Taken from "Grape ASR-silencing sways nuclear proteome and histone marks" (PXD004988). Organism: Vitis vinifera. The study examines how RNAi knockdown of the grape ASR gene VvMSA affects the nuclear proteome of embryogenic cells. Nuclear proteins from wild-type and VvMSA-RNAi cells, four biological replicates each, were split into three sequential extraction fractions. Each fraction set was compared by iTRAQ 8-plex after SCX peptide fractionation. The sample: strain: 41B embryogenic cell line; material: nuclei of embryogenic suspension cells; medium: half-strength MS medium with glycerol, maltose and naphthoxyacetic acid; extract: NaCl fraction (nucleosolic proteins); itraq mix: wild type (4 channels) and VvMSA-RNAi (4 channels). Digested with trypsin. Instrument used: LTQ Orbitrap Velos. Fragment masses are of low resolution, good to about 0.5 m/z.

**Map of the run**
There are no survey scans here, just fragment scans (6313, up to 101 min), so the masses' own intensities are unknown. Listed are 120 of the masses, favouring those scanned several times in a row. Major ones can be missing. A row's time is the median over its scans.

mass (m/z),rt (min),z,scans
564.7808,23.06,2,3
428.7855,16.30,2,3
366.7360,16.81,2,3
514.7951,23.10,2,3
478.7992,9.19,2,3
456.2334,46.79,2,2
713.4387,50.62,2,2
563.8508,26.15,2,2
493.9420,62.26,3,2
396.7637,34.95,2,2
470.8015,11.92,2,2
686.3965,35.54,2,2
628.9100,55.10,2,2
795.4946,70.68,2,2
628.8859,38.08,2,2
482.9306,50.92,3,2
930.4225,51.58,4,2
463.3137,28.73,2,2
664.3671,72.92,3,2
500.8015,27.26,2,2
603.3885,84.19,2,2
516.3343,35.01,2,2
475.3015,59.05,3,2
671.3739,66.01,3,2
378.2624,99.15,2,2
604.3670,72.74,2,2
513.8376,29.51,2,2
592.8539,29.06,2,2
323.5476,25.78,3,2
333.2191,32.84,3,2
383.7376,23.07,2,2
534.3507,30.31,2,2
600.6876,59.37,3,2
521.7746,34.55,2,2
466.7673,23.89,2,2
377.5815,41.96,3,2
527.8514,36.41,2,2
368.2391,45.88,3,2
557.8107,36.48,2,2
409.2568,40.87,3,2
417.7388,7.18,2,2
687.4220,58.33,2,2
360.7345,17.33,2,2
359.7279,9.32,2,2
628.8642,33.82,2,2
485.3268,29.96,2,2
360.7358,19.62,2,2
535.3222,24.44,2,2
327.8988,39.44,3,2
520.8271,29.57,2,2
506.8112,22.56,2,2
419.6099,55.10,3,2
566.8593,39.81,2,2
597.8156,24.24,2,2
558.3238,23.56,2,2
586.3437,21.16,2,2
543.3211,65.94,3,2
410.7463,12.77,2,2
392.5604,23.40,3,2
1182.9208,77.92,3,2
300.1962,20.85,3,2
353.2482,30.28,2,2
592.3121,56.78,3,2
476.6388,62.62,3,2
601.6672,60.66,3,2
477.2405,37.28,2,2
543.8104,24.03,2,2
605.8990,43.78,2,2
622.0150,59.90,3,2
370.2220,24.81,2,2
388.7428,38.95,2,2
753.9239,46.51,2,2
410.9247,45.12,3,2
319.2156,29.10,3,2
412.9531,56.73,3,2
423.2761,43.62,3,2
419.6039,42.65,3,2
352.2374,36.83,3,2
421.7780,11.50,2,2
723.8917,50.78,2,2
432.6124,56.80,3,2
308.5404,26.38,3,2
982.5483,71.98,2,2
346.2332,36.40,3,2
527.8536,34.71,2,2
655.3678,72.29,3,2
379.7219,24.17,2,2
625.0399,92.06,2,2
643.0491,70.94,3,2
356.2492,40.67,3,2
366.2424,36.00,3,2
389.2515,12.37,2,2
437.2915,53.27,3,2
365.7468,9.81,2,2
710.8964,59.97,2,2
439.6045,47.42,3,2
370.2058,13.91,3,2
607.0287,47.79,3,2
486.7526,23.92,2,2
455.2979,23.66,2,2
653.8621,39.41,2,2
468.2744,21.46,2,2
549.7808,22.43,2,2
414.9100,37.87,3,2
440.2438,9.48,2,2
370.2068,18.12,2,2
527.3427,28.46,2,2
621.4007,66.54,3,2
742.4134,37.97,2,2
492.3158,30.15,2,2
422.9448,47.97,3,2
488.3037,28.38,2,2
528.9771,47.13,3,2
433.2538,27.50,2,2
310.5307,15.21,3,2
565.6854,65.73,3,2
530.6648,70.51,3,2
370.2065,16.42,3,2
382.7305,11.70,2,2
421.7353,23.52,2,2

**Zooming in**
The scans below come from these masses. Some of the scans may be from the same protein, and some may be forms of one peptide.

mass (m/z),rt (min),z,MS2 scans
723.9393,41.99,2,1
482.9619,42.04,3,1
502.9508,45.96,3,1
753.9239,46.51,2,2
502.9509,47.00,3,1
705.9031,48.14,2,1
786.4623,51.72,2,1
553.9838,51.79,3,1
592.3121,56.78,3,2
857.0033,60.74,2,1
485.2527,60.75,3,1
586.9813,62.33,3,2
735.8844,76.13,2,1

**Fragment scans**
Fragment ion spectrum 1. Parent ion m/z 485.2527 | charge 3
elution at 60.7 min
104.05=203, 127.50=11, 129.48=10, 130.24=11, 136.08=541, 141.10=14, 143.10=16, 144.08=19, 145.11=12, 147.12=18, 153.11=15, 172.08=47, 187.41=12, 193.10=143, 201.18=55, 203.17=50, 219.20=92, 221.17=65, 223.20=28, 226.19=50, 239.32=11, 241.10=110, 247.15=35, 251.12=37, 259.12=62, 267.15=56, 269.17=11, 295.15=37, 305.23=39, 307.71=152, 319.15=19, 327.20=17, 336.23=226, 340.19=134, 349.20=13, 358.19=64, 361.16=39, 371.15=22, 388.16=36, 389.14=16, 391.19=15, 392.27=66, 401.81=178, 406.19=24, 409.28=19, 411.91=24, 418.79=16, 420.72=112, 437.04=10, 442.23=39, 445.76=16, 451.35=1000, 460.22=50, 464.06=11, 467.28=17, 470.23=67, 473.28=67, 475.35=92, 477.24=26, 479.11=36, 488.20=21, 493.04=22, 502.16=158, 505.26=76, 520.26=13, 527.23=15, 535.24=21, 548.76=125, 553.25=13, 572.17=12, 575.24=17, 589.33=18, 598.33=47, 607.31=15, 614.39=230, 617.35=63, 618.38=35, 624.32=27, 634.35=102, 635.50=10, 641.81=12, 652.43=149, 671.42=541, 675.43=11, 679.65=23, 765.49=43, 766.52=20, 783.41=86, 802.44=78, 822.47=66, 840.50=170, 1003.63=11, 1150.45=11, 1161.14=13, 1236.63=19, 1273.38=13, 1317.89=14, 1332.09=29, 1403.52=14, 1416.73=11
What each peak is:
y1 451.35
y1 2+ 226.19
y2 614.39
y2 2+ 307.71
y3 671.42
y3 2+ 336.23
y4 802.44
y4 2+ 401.81
y5 2+ 475.35
y6 2+ 548.76
y7 2+ 598.33
b2 172.08
b3 259.12
b4 358.19
b5 505.26
b6 652.43
b7 783.41
b7 2+ 392.27
b8 840.50
b8 2+ 420.72
b9 2+ 502.16
b3-H2O 241.10
b4-H2O 340.19
b5-NH3 488.20
b6-H2O 634.35
b8-H2O 822.47
immonium M 104.05
immonium Y 136.08
b6-H2O 13C 635.50
Candidate: NGSVFFMGYK[+304.2054]
Certainty: very strong
Close rivals: none found
From: C2H2-type domain-containing protein (VIT_06s0061g01240, D7SN59)

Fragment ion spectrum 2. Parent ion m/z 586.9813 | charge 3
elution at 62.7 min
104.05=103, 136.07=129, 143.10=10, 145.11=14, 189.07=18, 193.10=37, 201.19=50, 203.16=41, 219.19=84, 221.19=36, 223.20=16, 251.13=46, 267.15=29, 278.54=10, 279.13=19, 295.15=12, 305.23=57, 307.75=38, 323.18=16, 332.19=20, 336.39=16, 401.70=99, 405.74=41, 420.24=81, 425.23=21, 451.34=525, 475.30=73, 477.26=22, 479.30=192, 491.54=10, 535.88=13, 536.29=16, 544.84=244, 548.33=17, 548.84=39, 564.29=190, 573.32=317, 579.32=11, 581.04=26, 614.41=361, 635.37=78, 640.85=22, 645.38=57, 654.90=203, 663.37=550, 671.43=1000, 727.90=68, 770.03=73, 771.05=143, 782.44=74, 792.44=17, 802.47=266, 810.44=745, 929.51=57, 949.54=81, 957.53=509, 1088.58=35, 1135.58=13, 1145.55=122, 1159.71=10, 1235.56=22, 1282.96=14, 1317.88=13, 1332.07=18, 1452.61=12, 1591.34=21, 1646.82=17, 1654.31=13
Relative to scan 1, this peptide measures about 305.19 Da heavier. Recurring here: scan 1's y1, y2, y2 2+, y3, y4, y4 2+, y5 2+ and y6 2+. Moved by the same mass: scan 1's b2 to 477.26, b3 to 564.29, b4 to 663.37, b5 to 810.44, b6 to 957.53.
What each peak is:
y1 451.34
y2 614.41
y2 2+ 307.75
y3 671.43
y4 802.47
y4 2+ 401.70
y5 949.54
y5 2+ 475.30
y6 2+ 548.84
b1 420.24
b2 477.26
b3 564.29
b4 663.37
b5 810.44
b5 2+ 405.74
b6 957.53
b6 2+ 479.30
b7 1088.58
b7 2+ 544.84
b8 1145.55
b8 2+ 573.32
b9 2+ 654.90
b4-H2O 645.38
a4 635.37
precursor-H2O 3+ 581.04
immonium M 104.05
immonium Y 136.07
Candidate: [+304.2054]-N[+0.9840]GSVFFMGYK[+304.2054]
Certainty: very strong
Close rivals: none found
From: C2H2-type domain-containing protein (VIT_06s0061g01240, D7SN59)

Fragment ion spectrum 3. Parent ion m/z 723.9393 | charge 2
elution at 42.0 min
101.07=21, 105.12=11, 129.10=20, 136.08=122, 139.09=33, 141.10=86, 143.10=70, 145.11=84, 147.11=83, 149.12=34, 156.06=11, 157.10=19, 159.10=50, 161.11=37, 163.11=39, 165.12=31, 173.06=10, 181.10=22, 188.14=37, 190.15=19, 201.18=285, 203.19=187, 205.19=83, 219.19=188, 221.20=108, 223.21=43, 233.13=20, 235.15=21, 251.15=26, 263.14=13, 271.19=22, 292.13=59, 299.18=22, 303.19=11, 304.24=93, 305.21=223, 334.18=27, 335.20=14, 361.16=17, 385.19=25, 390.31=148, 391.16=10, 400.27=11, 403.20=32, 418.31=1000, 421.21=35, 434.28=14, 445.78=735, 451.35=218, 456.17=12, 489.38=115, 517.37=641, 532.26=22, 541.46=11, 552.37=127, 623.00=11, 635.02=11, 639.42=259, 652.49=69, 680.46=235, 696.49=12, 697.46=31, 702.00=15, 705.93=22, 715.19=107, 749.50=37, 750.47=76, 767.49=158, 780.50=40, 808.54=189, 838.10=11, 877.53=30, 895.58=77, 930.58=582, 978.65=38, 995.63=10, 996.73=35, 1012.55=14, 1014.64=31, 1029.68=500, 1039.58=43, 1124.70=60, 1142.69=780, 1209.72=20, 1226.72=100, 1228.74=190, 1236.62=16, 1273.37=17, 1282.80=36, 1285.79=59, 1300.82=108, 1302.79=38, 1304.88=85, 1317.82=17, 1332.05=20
What each peak is:
y1 451.35
y2 552.37
y3 639.42
y4 767.49
y5 930.58
y6 1029.68
b1 418.31
b2 517.37
b3 680.46
b4 808.54
b5 895.58
b6 996.73
y4-H2O 749.50
y4-NH3 750.47
b5-H2O 877.53
b6-H2O 978.65
a1 390.31
a2 489.38
a3 652.49
a4 780.50
precursor-H2O 2+ 715.19
immonium Y 136.08
Candidate: [+304.2054]-LVYQSTK[+304.2054]
Certainty: very strong
Close rivals: none found
From: 60S ribosomal protein L34 (VitviT2T_000959, A0ABY9DAF5)

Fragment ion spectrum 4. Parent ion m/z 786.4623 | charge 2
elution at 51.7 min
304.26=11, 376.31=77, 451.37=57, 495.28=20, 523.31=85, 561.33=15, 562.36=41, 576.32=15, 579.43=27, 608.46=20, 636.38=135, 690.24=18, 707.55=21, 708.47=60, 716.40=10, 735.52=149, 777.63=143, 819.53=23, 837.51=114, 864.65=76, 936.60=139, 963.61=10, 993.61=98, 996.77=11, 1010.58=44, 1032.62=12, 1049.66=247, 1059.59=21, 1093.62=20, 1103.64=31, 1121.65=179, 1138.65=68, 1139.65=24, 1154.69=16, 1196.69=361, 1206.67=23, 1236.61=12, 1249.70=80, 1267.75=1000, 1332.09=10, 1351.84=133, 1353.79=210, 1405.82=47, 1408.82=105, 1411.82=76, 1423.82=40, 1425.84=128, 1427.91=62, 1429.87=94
What each peak is:
y1 451.37
y2 579.43
y3 708.47
y4 837.51
y5 936.60
y6 1049.66
y7 1196.69
b1 376.31
b2 523.31
b3 636.38
b4 735.52
b5 864.65
b6 993.61
b7 1121.65
y2-NH3 562.36
y4-H2O 819.53
y6-NH3 1032.62
b7-H2O 1103.64
a2 495.28
a3 608.46
a4 707.55
precursor-H2O 2+ 777.63
Candidate: [+304.2054]-AFLVEEQK[+304.2054]
Certainty: very strong
Close rivals: none found
From: 60S ribosomal protein L34 (VitviT2T_000959, A0ABY9DAF5)

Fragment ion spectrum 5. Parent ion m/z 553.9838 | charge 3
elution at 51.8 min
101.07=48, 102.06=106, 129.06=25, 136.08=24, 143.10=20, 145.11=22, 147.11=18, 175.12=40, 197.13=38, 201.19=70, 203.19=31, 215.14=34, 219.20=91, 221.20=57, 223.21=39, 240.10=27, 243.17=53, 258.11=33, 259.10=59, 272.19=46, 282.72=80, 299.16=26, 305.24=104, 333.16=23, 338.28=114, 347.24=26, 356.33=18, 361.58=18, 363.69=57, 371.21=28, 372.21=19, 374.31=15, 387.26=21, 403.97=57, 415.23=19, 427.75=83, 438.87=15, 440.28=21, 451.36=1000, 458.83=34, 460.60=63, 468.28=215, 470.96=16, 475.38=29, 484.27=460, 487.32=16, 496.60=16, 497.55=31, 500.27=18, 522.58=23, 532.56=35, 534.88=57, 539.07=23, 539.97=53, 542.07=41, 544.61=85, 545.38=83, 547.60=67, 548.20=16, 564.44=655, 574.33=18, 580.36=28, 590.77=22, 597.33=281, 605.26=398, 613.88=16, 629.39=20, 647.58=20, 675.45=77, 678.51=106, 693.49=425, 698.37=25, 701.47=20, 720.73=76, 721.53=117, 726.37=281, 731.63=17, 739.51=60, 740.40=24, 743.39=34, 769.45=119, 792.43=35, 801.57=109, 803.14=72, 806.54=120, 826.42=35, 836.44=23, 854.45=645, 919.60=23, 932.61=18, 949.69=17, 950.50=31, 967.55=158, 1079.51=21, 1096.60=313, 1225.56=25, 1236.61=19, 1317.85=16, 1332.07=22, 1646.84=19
What each peak is:
y1 451.36
y2 564.44
y2 2+ 282.72
y3 693.49
y3 2+ 347.24
y4 806.54
y4 2+ 403.97
y6 2+ 532.56
b1 468.28
b2 597.33
b3 726.37
b4 854.45
b4 2+ 427.75
b5 967.55
b5 2+ 484.27
b6 1096.60
b7 2+ 605.26
y3-H2O 675.45
y3-H2O 2+ 338.28
y5-H2O 2+ 458.83
b4-H2O 836.44
b5-NH3 950.50
b5-H2O 2+ 475.38
b6-NH3 1079.51
b6-H2O 2+ 539.97
a1 440.28
a3 698.37
immonium Y 136.08
Candidate: [+304.2054]-YEEQLELK[+304.2054]
Certainty: very strong
Close rivals: none found
From: Putative ATP synthase 24 kDa subunit, mitochondrial (VvCHDh000198_0, A0A438F5E9)

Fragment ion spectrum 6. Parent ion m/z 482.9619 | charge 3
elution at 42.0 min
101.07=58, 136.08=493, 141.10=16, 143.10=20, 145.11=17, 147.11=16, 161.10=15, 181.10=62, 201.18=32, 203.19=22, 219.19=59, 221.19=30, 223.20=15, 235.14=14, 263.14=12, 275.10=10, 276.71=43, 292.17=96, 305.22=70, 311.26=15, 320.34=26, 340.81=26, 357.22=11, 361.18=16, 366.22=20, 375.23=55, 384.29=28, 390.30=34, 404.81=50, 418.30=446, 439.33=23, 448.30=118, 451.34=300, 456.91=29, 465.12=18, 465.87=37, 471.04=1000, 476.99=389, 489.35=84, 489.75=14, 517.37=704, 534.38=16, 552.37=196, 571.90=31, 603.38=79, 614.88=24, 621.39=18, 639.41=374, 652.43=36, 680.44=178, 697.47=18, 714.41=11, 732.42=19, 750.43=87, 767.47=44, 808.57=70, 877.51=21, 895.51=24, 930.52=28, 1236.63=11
The same neutral mass as scan 3, in a different charge state and at about the same time. Shared peaks include scan 3's b3, b4, b5, y1, y2, y3, y4 and y5.
What each peak is:
y1 451.34
y2 552.37
y2 2+ 276.71
y3 639.41
y3 2+ 320.34
y4 767.47
y4 2+ 384.29
y5 930.52
y5 2+ 465.87
b1 418.30
b2 517.37
b3 680.44
b4 808.57
b4 2+ 404.81
b5 895.51
b5 2+ 448.30
y4-NH3 750.43
y4-H2O 2+ 375.23
y5-H2O 2+ 456.91
b5-H2O 877.51
b5-H2O 2+ 439.33
a1 390.30
a2 489.35
a3 652.43
precursor-H2O 3+ 476.99
immonium Y 136.08
Candidate: [+304.2054]-LVYQSTK[+304.2054]
Certainty: very strong
Close rivals: none found
From: 60S ribosomal protein L34 (VitviT2T_000959, A0ABY9DAF5)

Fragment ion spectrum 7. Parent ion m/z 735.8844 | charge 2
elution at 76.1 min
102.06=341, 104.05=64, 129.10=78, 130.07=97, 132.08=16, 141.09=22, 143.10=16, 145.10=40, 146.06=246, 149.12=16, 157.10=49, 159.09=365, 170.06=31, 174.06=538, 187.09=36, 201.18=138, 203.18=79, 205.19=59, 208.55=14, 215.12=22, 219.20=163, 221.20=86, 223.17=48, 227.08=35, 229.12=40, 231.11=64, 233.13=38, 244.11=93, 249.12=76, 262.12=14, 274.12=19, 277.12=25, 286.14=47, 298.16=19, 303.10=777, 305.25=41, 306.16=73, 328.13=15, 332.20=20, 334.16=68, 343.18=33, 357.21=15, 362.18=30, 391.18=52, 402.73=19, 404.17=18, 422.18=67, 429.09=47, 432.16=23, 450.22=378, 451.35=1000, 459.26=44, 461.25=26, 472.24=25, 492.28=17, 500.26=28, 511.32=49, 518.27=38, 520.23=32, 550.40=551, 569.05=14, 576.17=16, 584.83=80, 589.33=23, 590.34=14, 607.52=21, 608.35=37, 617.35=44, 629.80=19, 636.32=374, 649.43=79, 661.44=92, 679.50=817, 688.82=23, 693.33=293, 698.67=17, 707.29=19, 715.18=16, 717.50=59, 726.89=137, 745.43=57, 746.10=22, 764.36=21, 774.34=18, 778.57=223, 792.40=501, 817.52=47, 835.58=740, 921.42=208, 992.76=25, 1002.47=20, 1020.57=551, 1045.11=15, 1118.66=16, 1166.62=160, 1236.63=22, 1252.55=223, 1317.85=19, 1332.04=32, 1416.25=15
What each peak is:
y1 451.35
y2 550.40
y3 679.50
y4 778.57
y5 835.58
y6 2+ 511.32
y7 2+ 584.83
y8 2+ 649.43
b1 174.06
b2 303.10
b3 450.22
b4 636.32
b5 693.33
b6 792.40
b7 921.42
b8 1020.57
y3-H2O 661.44
y5-H2O 817.52
b2-NH3 286.14
b3-H2O 432.16
b6-H2O 774.34
b8-H2O 1002.47
a1 146.06
a3 422.18
a4 608.35
a6 764.36
precursor-H2O 2+ 726.89
immonium M 104.05
immonium W 159.09
Candidate: [+42.0106]-MEFWGVEVK[+304.2054]
Certainty: very strong
Close rivals: none found
From: C2H2-type domain-containing protein (VIT_06s0061g01240, D7SN59)

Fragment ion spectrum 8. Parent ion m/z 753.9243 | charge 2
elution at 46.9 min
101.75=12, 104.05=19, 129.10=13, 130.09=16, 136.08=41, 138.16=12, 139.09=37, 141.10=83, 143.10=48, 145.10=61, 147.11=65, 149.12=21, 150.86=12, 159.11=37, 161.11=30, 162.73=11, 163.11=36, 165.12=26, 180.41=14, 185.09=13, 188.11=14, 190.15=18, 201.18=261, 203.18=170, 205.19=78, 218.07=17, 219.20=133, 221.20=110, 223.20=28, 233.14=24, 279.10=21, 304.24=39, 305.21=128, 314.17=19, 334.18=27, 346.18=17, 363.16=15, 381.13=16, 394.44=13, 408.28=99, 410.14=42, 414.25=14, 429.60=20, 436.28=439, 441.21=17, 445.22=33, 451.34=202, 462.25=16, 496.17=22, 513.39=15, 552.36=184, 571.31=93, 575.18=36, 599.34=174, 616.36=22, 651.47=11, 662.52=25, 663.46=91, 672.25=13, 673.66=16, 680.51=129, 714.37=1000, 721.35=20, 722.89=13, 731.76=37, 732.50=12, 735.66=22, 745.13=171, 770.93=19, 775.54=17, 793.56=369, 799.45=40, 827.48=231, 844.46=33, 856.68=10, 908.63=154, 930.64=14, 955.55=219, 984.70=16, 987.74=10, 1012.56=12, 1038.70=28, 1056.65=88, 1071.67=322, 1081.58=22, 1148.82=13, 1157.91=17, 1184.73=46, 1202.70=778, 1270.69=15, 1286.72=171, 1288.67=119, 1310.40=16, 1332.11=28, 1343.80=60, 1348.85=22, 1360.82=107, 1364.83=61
What each peak is:
y1 451.34
y2 552.36
y3 680.51
y4 793.56
y5 908.63
y6 1071.67
b1 436.28
b2 599.34
b3 714.37
b4 827.48
b5 955.55
b6 1056.65
y3-H2O 662.52
y3-NH3 663.46
b6-H2O 1038.70
a1 408.28
a2 571.31
a4 799.45
precursor-H2O 2+ 745.13
immonium Y 136.08
Candidate: [+304.2054]-MYDIQTK[+304.2054]
Certainty: very strong
Close rivals: none found
From: 60S ribosomal protein L23A (RPL23A_0, A0A438G1Q0)

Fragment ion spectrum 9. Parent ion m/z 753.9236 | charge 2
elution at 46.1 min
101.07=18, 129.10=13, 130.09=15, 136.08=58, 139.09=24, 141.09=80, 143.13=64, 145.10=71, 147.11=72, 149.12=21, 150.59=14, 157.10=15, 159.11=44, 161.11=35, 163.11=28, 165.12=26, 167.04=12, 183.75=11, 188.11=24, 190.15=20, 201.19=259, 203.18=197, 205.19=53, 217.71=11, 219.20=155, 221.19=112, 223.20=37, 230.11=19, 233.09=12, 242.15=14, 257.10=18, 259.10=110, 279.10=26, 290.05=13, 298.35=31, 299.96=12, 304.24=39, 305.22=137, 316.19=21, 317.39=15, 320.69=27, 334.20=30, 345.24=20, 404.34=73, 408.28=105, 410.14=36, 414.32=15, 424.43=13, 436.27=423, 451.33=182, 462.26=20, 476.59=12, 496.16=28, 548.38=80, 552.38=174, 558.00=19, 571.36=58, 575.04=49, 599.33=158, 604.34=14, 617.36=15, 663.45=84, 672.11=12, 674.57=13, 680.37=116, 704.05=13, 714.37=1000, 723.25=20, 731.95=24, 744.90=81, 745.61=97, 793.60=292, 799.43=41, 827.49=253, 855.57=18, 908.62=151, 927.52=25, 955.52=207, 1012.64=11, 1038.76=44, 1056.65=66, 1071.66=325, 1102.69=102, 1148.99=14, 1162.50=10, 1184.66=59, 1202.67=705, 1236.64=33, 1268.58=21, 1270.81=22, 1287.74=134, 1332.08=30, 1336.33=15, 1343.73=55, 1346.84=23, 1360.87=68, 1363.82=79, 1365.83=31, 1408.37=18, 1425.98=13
Same precursor as scan 8. Shared peaks include scan 8's b5, b6, y1, y2, y3, y4, y5 and y6.
What each peak is:
y1 451.33
y2 552.38
y3 680.37
y4 793.60
y5 908.62
y6 1071.66
b1 436.27
b2 599.33
b3 714.37
b4 827.49
b5 955.52
b6 1056.65
y3-NH3 663.45
a1 408.28
a2 571.36
a4 799.43
a5 927.52
precursor-H2O 2+ 744.90
immonium Y 136.08
Candidate: [+304.2054]-MYDIQTK[+304.2054]
Certainty: very strong
Close rivals: none found
From: 60S ribosomal protein L23A (RPL23A_0, A0A438G1Q0)

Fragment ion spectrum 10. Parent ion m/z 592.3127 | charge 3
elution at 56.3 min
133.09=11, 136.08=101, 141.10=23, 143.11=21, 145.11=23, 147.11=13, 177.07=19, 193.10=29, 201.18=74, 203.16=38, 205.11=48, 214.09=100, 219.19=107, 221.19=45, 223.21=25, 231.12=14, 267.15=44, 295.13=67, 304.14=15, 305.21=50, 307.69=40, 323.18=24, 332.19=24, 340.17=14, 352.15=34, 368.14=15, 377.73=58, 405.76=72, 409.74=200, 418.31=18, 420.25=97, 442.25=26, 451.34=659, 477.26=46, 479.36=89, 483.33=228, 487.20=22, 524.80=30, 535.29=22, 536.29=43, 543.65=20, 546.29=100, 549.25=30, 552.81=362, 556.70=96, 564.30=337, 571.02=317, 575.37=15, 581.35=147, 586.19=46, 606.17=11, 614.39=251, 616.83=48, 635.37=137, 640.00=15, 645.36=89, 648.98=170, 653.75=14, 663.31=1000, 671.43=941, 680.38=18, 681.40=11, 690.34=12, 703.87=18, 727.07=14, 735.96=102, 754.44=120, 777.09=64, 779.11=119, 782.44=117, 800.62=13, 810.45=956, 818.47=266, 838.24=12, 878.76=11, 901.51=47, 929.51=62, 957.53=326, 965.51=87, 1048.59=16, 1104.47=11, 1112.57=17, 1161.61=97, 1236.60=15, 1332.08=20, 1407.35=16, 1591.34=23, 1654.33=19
Compared with scan 2, this peptide measures about 15.99 Da heavier. Shared peaks include scan 2's b5, b5 2+, b6, b6 2+, y1, y2, y2 2+ and y3. Moved by the same mass, divided by the ion's charge: that scan's b7 2+ to 552.81, b8 to 1161.61, b8 2+ to 581.35, y4 to 818.47, y4 2+ to 409.74.
What each peak is:
y1 451.34
y2 614.39
y2 2+ 307.69
y3 671.43
y4 818.47
y4 2+ 409.74
y5 965.51
y5 2+ 483.33
y6 1112.57
y6 2+ 556.70
b1 420.25
b2 477.26
b3 564.30
b4 2+ 332.19
b5 810.45
b5 2+ 405.76
b6 957.53
b6 2+ 479.36
b7 2+ 552.81
b8 1161.61
b8 2+ 581.35
b3-H2O 546.29
b4-H2O 645.36
a3 536.29
a4 635.37
a5 782.44
immonium Y 136.08
Candidate: [+304.2054]-N[+0.9840]GSVFFM[+15.9949]GYK[+304.2054]
Certainty: very strong
Close rivals: none found
From: C2H2-type domain-containing protein (VIT_06s0061g01240, D7SN59)

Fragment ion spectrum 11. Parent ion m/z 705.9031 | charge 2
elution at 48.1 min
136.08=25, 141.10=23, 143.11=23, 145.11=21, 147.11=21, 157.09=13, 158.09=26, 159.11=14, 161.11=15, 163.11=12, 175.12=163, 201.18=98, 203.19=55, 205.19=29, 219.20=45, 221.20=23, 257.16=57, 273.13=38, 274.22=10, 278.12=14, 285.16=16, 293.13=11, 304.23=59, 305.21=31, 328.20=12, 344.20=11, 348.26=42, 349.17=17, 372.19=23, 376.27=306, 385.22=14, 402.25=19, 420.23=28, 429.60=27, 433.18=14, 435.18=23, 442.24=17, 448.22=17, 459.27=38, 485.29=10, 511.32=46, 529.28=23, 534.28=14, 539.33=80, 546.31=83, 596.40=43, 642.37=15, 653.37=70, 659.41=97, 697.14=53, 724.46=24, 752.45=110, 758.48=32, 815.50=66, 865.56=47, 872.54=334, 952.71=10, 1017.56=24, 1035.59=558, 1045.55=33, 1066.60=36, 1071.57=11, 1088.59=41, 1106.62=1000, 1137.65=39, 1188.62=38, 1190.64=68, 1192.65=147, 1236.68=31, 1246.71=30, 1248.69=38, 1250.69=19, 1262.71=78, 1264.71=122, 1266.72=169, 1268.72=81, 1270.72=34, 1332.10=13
What each peak is:
y1 175.12
y4 402.25
y5 459.27
y6 546.31
y7 659.41
y8 758.48
y9 815.50
y10 872.54
y11 1035.59
b1 376.27
b2 539.33
b3 596.40
b4 653.37
b5 752.45
b6 865.56
b9 1066.60
b10 1137.65
b11 1236.68
y1-NH3 158.09
y2-NH3 257.16
y6-NH3 529.28
y11-H2O 1017.56
a1 348.26
a2 511.32
a5 724.46
immonium Y 136.08
Candidate: [+304.2054]-AYGGVLSGGAVR
Certainty: very strong
Close rivals: none found
From: 60S ribosomal protein L34 (VitviT2T_000959, A0ABY9DAF5)

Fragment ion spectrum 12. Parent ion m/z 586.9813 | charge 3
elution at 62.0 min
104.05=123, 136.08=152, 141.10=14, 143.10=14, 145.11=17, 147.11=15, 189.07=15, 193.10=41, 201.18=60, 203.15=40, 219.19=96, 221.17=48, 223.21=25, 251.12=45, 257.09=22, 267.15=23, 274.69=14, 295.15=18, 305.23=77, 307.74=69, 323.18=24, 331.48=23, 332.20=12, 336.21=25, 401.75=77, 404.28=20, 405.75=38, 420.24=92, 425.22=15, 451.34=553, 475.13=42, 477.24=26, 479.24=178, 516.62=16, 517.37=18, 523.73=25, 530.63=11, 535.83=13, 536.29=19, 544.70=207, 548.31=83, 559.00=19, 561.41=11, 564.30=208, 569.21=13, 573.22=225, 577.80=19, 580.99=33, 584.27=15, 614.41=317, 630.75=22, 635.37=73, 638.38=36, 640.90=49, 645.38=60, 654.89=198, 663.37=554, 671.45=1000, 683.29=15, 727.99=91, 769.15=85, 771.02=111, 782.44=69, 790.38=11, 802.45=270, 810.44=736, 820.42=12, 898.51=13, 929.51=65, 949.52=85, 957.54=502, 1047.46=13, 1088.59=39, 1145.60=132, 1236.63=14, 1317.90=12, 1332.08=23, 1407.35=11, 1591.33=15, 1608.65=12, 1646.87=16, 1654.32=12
Same precursor as scan 2. Shared peaks include scan 2's y1, y2, y2 2+, y3, y4, y4 2+, y5 and y5 2+.
What each peak is:
y1 451.34
y2 614.41
y2 2+ 307.74
y3 671.45
y3 2+ 336.21
y4 802.45
y4 2+ 401.75
y5 949.52
y5 2+ 475.13
b1 420.24
b2 477.24
b3 564.30
b4 663.37
b5 810.44
b5 2+ 405.75
b6 957.54
b6 2+ 479.24
b7 1088.59
b7 2+ 544.70
b8 1145.60
b8 2+ 573.22
b9 2+ 654.89
b4-H2O 645.38
a4 635.37
precursor-H2O 3+ 580.99
immonium M 104.05
immonium Y 136.08
Candidate: [+304.2054]-N[+0.9840]GSVFFMGYK[+304.2054]
Certainty: very strong
Close rivals: none found
From: C2H2-type domain-containing protein (VIT_06s0061g01240, D7SN59)

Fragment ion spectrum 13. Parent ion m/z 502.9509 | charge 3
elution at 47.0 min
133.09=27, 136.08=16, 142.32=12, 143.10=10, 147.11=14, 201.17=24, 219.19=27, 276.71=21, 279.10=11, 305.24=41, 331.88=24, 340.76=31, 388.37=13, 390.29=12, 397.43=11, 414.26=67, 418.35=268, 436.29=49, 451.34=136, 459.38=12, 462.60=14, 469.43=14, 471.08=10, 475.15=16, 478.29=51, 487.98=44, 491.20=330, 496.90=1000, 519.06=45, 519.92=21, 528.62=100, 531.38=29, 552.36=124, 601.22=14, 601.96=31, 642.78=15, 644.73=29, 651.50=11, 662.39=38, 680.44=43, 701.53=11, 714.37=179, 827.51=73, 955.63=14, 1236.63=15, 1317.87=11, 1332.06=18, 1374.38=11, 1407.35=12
The same neutral mass as scan 9, in a different charge state. The peaks in common include that scan's b1, b3, b4, y1, y2 and y3.
What each peak is:
y1 451.34
y2 552.36
y2 2+ 276.71
y3 680.44
y3 2+ 340.76
b1 436.29
b3 714.37
b4 827.51
b4 2+ 414.26
b5 2+ 478.29
b6 2+ 528.62
y3-H2O 662.39
precursor-H2O 3+ 496.90
immonium Y 136.08
Candidate: [+304.2054]-MYDIQTK[+304.2054]
Certainty: strong
Close rivals: none found
From: 60S ribosomal protein L23A (RPL23A_0, A0A438G1Q0)

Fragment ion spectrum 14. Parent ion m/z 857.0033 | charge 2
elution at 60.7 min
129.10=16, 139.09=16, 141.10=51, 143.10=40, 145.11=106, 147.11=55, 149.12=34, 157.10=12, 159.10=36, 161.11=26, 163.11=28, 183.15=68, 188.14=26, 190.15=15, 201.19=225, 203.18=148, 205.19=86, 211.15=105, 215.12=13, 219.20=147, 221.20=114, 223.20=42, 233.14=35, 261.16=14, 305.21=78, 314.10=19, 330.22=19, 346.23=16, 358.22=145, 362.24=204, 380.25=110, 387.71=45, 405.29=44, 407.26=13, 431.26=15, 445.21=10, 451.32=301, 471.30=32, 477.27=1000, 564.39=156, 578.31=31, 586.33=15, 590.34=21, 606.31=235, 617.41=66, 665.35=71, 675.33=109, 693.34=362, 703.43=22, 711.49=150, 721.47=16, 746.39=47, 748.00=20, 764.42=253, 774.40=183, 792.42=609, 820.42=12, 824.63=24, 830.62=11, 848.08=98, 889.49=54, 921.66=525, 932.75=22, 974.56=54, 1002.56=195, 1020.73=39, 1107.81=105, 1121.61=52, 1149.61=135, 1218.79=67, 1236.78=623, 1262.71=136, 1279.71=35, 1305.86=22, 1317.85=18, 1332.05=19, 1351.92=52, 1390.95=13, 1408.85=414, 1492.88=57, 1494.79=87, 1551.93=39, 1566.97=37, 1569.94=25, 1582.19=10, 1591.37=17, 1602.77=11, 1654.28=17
What each peak is:
y1 451.32
y2 564.39
y3 711.49
y4 824.63
y5 921.66
y6 1020.73
y7 1107.81
y8 1236.78
y9 1351.92
b1 362.24
b2 477.27
b3 606.31
b4 693.34
b5 792.42
b6 889.49
b7 1002.56
b8 1149.61
b9 1262.71
y8-H2O 1218.79
b4-H2O 675.33
b5-H2O 774.40
a3 578.31
a4 665.35
a5 764.42
a7 974.56
a8 1121.61
precursor-H2O 2+ 848.08
Candidate: [+304.2054]-GN[+0.9840]ESVPLFLK[+304.2054]
Certainty: very strong
Close rivals: none found
From: C2H2-type domain-containing protein (VIT_06s0061g01240, D7SN59)

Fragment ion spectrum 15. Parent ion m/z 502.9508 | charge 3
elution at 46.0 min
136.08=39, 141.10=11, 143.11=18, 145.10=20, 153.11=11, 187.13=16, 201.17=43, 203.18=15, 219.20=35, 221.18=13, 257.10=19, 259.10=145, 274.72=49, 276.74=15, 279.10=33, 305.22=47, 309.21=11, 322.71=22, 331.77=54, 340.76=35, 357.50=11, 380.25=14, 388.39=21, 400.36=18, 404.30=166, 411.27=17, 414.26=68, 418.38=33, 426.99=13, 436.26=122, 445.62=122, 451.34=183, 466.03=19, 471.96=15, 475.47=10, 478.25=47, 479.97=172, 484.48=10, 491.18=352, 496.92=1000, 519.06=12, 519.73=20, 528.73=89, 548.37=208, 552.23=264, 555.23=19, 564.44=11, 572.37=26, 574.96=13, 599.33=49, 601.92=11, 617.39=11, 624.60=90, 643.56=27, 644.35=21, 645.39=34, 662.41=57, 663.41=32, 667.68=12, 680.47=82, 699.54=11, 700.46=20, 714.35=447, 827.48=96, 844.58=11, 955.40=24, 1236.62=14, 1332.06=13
The same precursor as scan 13. Recurring here: that scan's b4, b4 2+, b5 2+, b6 2+, y1, y2, y3 and y3 2+.
What each peak is:
y1 451.34
y2 552.23
y3 680.47
y3 2+ 340.76
b1 436.26
b2 599.33
b3 714.35
b4 827.48
b4 2+ 414.26
b5 955.40
b5 2+ 478.25
b6 2+ 528.73
y3-H2O 662.41
y4-H2O 2+ 388.39
b6-H2O 2+ 519.73
precursor-H2O 3+ 496.92
immonium Y 136.08
Candidate: [+304.2054]-MYDIQTK[+304.2054]
Certainty: very strong
Close rivals: none found
From: 60S ribosomal protein L23A (RPL23A_0, A0A438G1Q0)

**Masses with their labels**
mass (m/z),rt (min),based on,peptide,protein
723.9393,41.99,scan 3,[+304.2054]-LVYQSTK[+304.2054],60S ribosomal protein L34 (A0ABY9DAF5)
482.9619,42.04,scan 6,[+304.2054]-LVYQSTK[+304.2054],60S ribosomal protein L34 (A0ABY9DAF5)
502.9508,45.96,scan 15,[+304.2054]-MYDIQTK[+304.2054],60S ribosomal protein L23A (A0A438G1Q0)
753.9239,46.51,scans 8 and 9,[+304.2054]-MYDIQTK[+304.2054],60S ribosomal protein L23A (A0A438G1Q0)
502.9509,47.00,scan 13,[+304.2054]-MYDIQTK[+304.2054],60S ribosomal protein L23A (A0A438G1Q0)
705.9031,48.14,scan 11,[+304.2054]-AYGGVLSGGAVR,60S ribosomal protein L34 (A0ABY9DAF5)
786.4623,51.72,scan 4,[+304.2054]-AFLVEEQK[+304.2054],60S ribosomal protein L34 (A0ABY9DAF5)
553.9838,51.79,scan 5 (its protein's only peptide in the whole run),[+304.2054]-YEEQLELK[+304.2054],"Putative ATP synthase 24 kDa subunit, mitochondrial (A0A438F5E9) (rests on one peptide)"
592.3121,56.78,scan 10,[+304.2054]-N[+0.9840]GSVFFM[+15.9949]GYK[+304.2054],C2H2-type domain-containing protein (D7SN59)
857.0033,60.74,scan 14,[+304.2054]-GN[+0.9840]ESVPLFLK[+304.2054],C2H2-type domain-containing protein (D7SN59)
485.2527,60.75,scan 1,NGSVFFMGYK[+304.2054],C2H2-type domain-containing protein (D7SN59)
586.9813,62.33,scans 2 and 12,[+304.2054]-N[+0.9840]GSVFFMGYK[+304.2054],C2H2-type domain-containing protein (D7SN59)
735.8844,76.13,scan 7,[+42.0106]-MEFWGVEVK[+304.2054],C2H2-type domain-containing protein (D7SN59)

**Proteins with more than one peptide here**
- Scans 1, 2, 7, 10, 12 and 14: 3 peptides of C2H2-type domain-containing protein (VIT_06s0061g01240, D7SN59). These scans cover residues 1-9, 39-48 and 85-94 of its 353 residues.
- Scans 3, 4, 6 and 11: 3 peptides of 60S ribosomal protein L34 (VitviT2T_000959, A0ABY9DAF5). These scans cover residues 30-36, 77-88 and 94-101 of its 120 residues.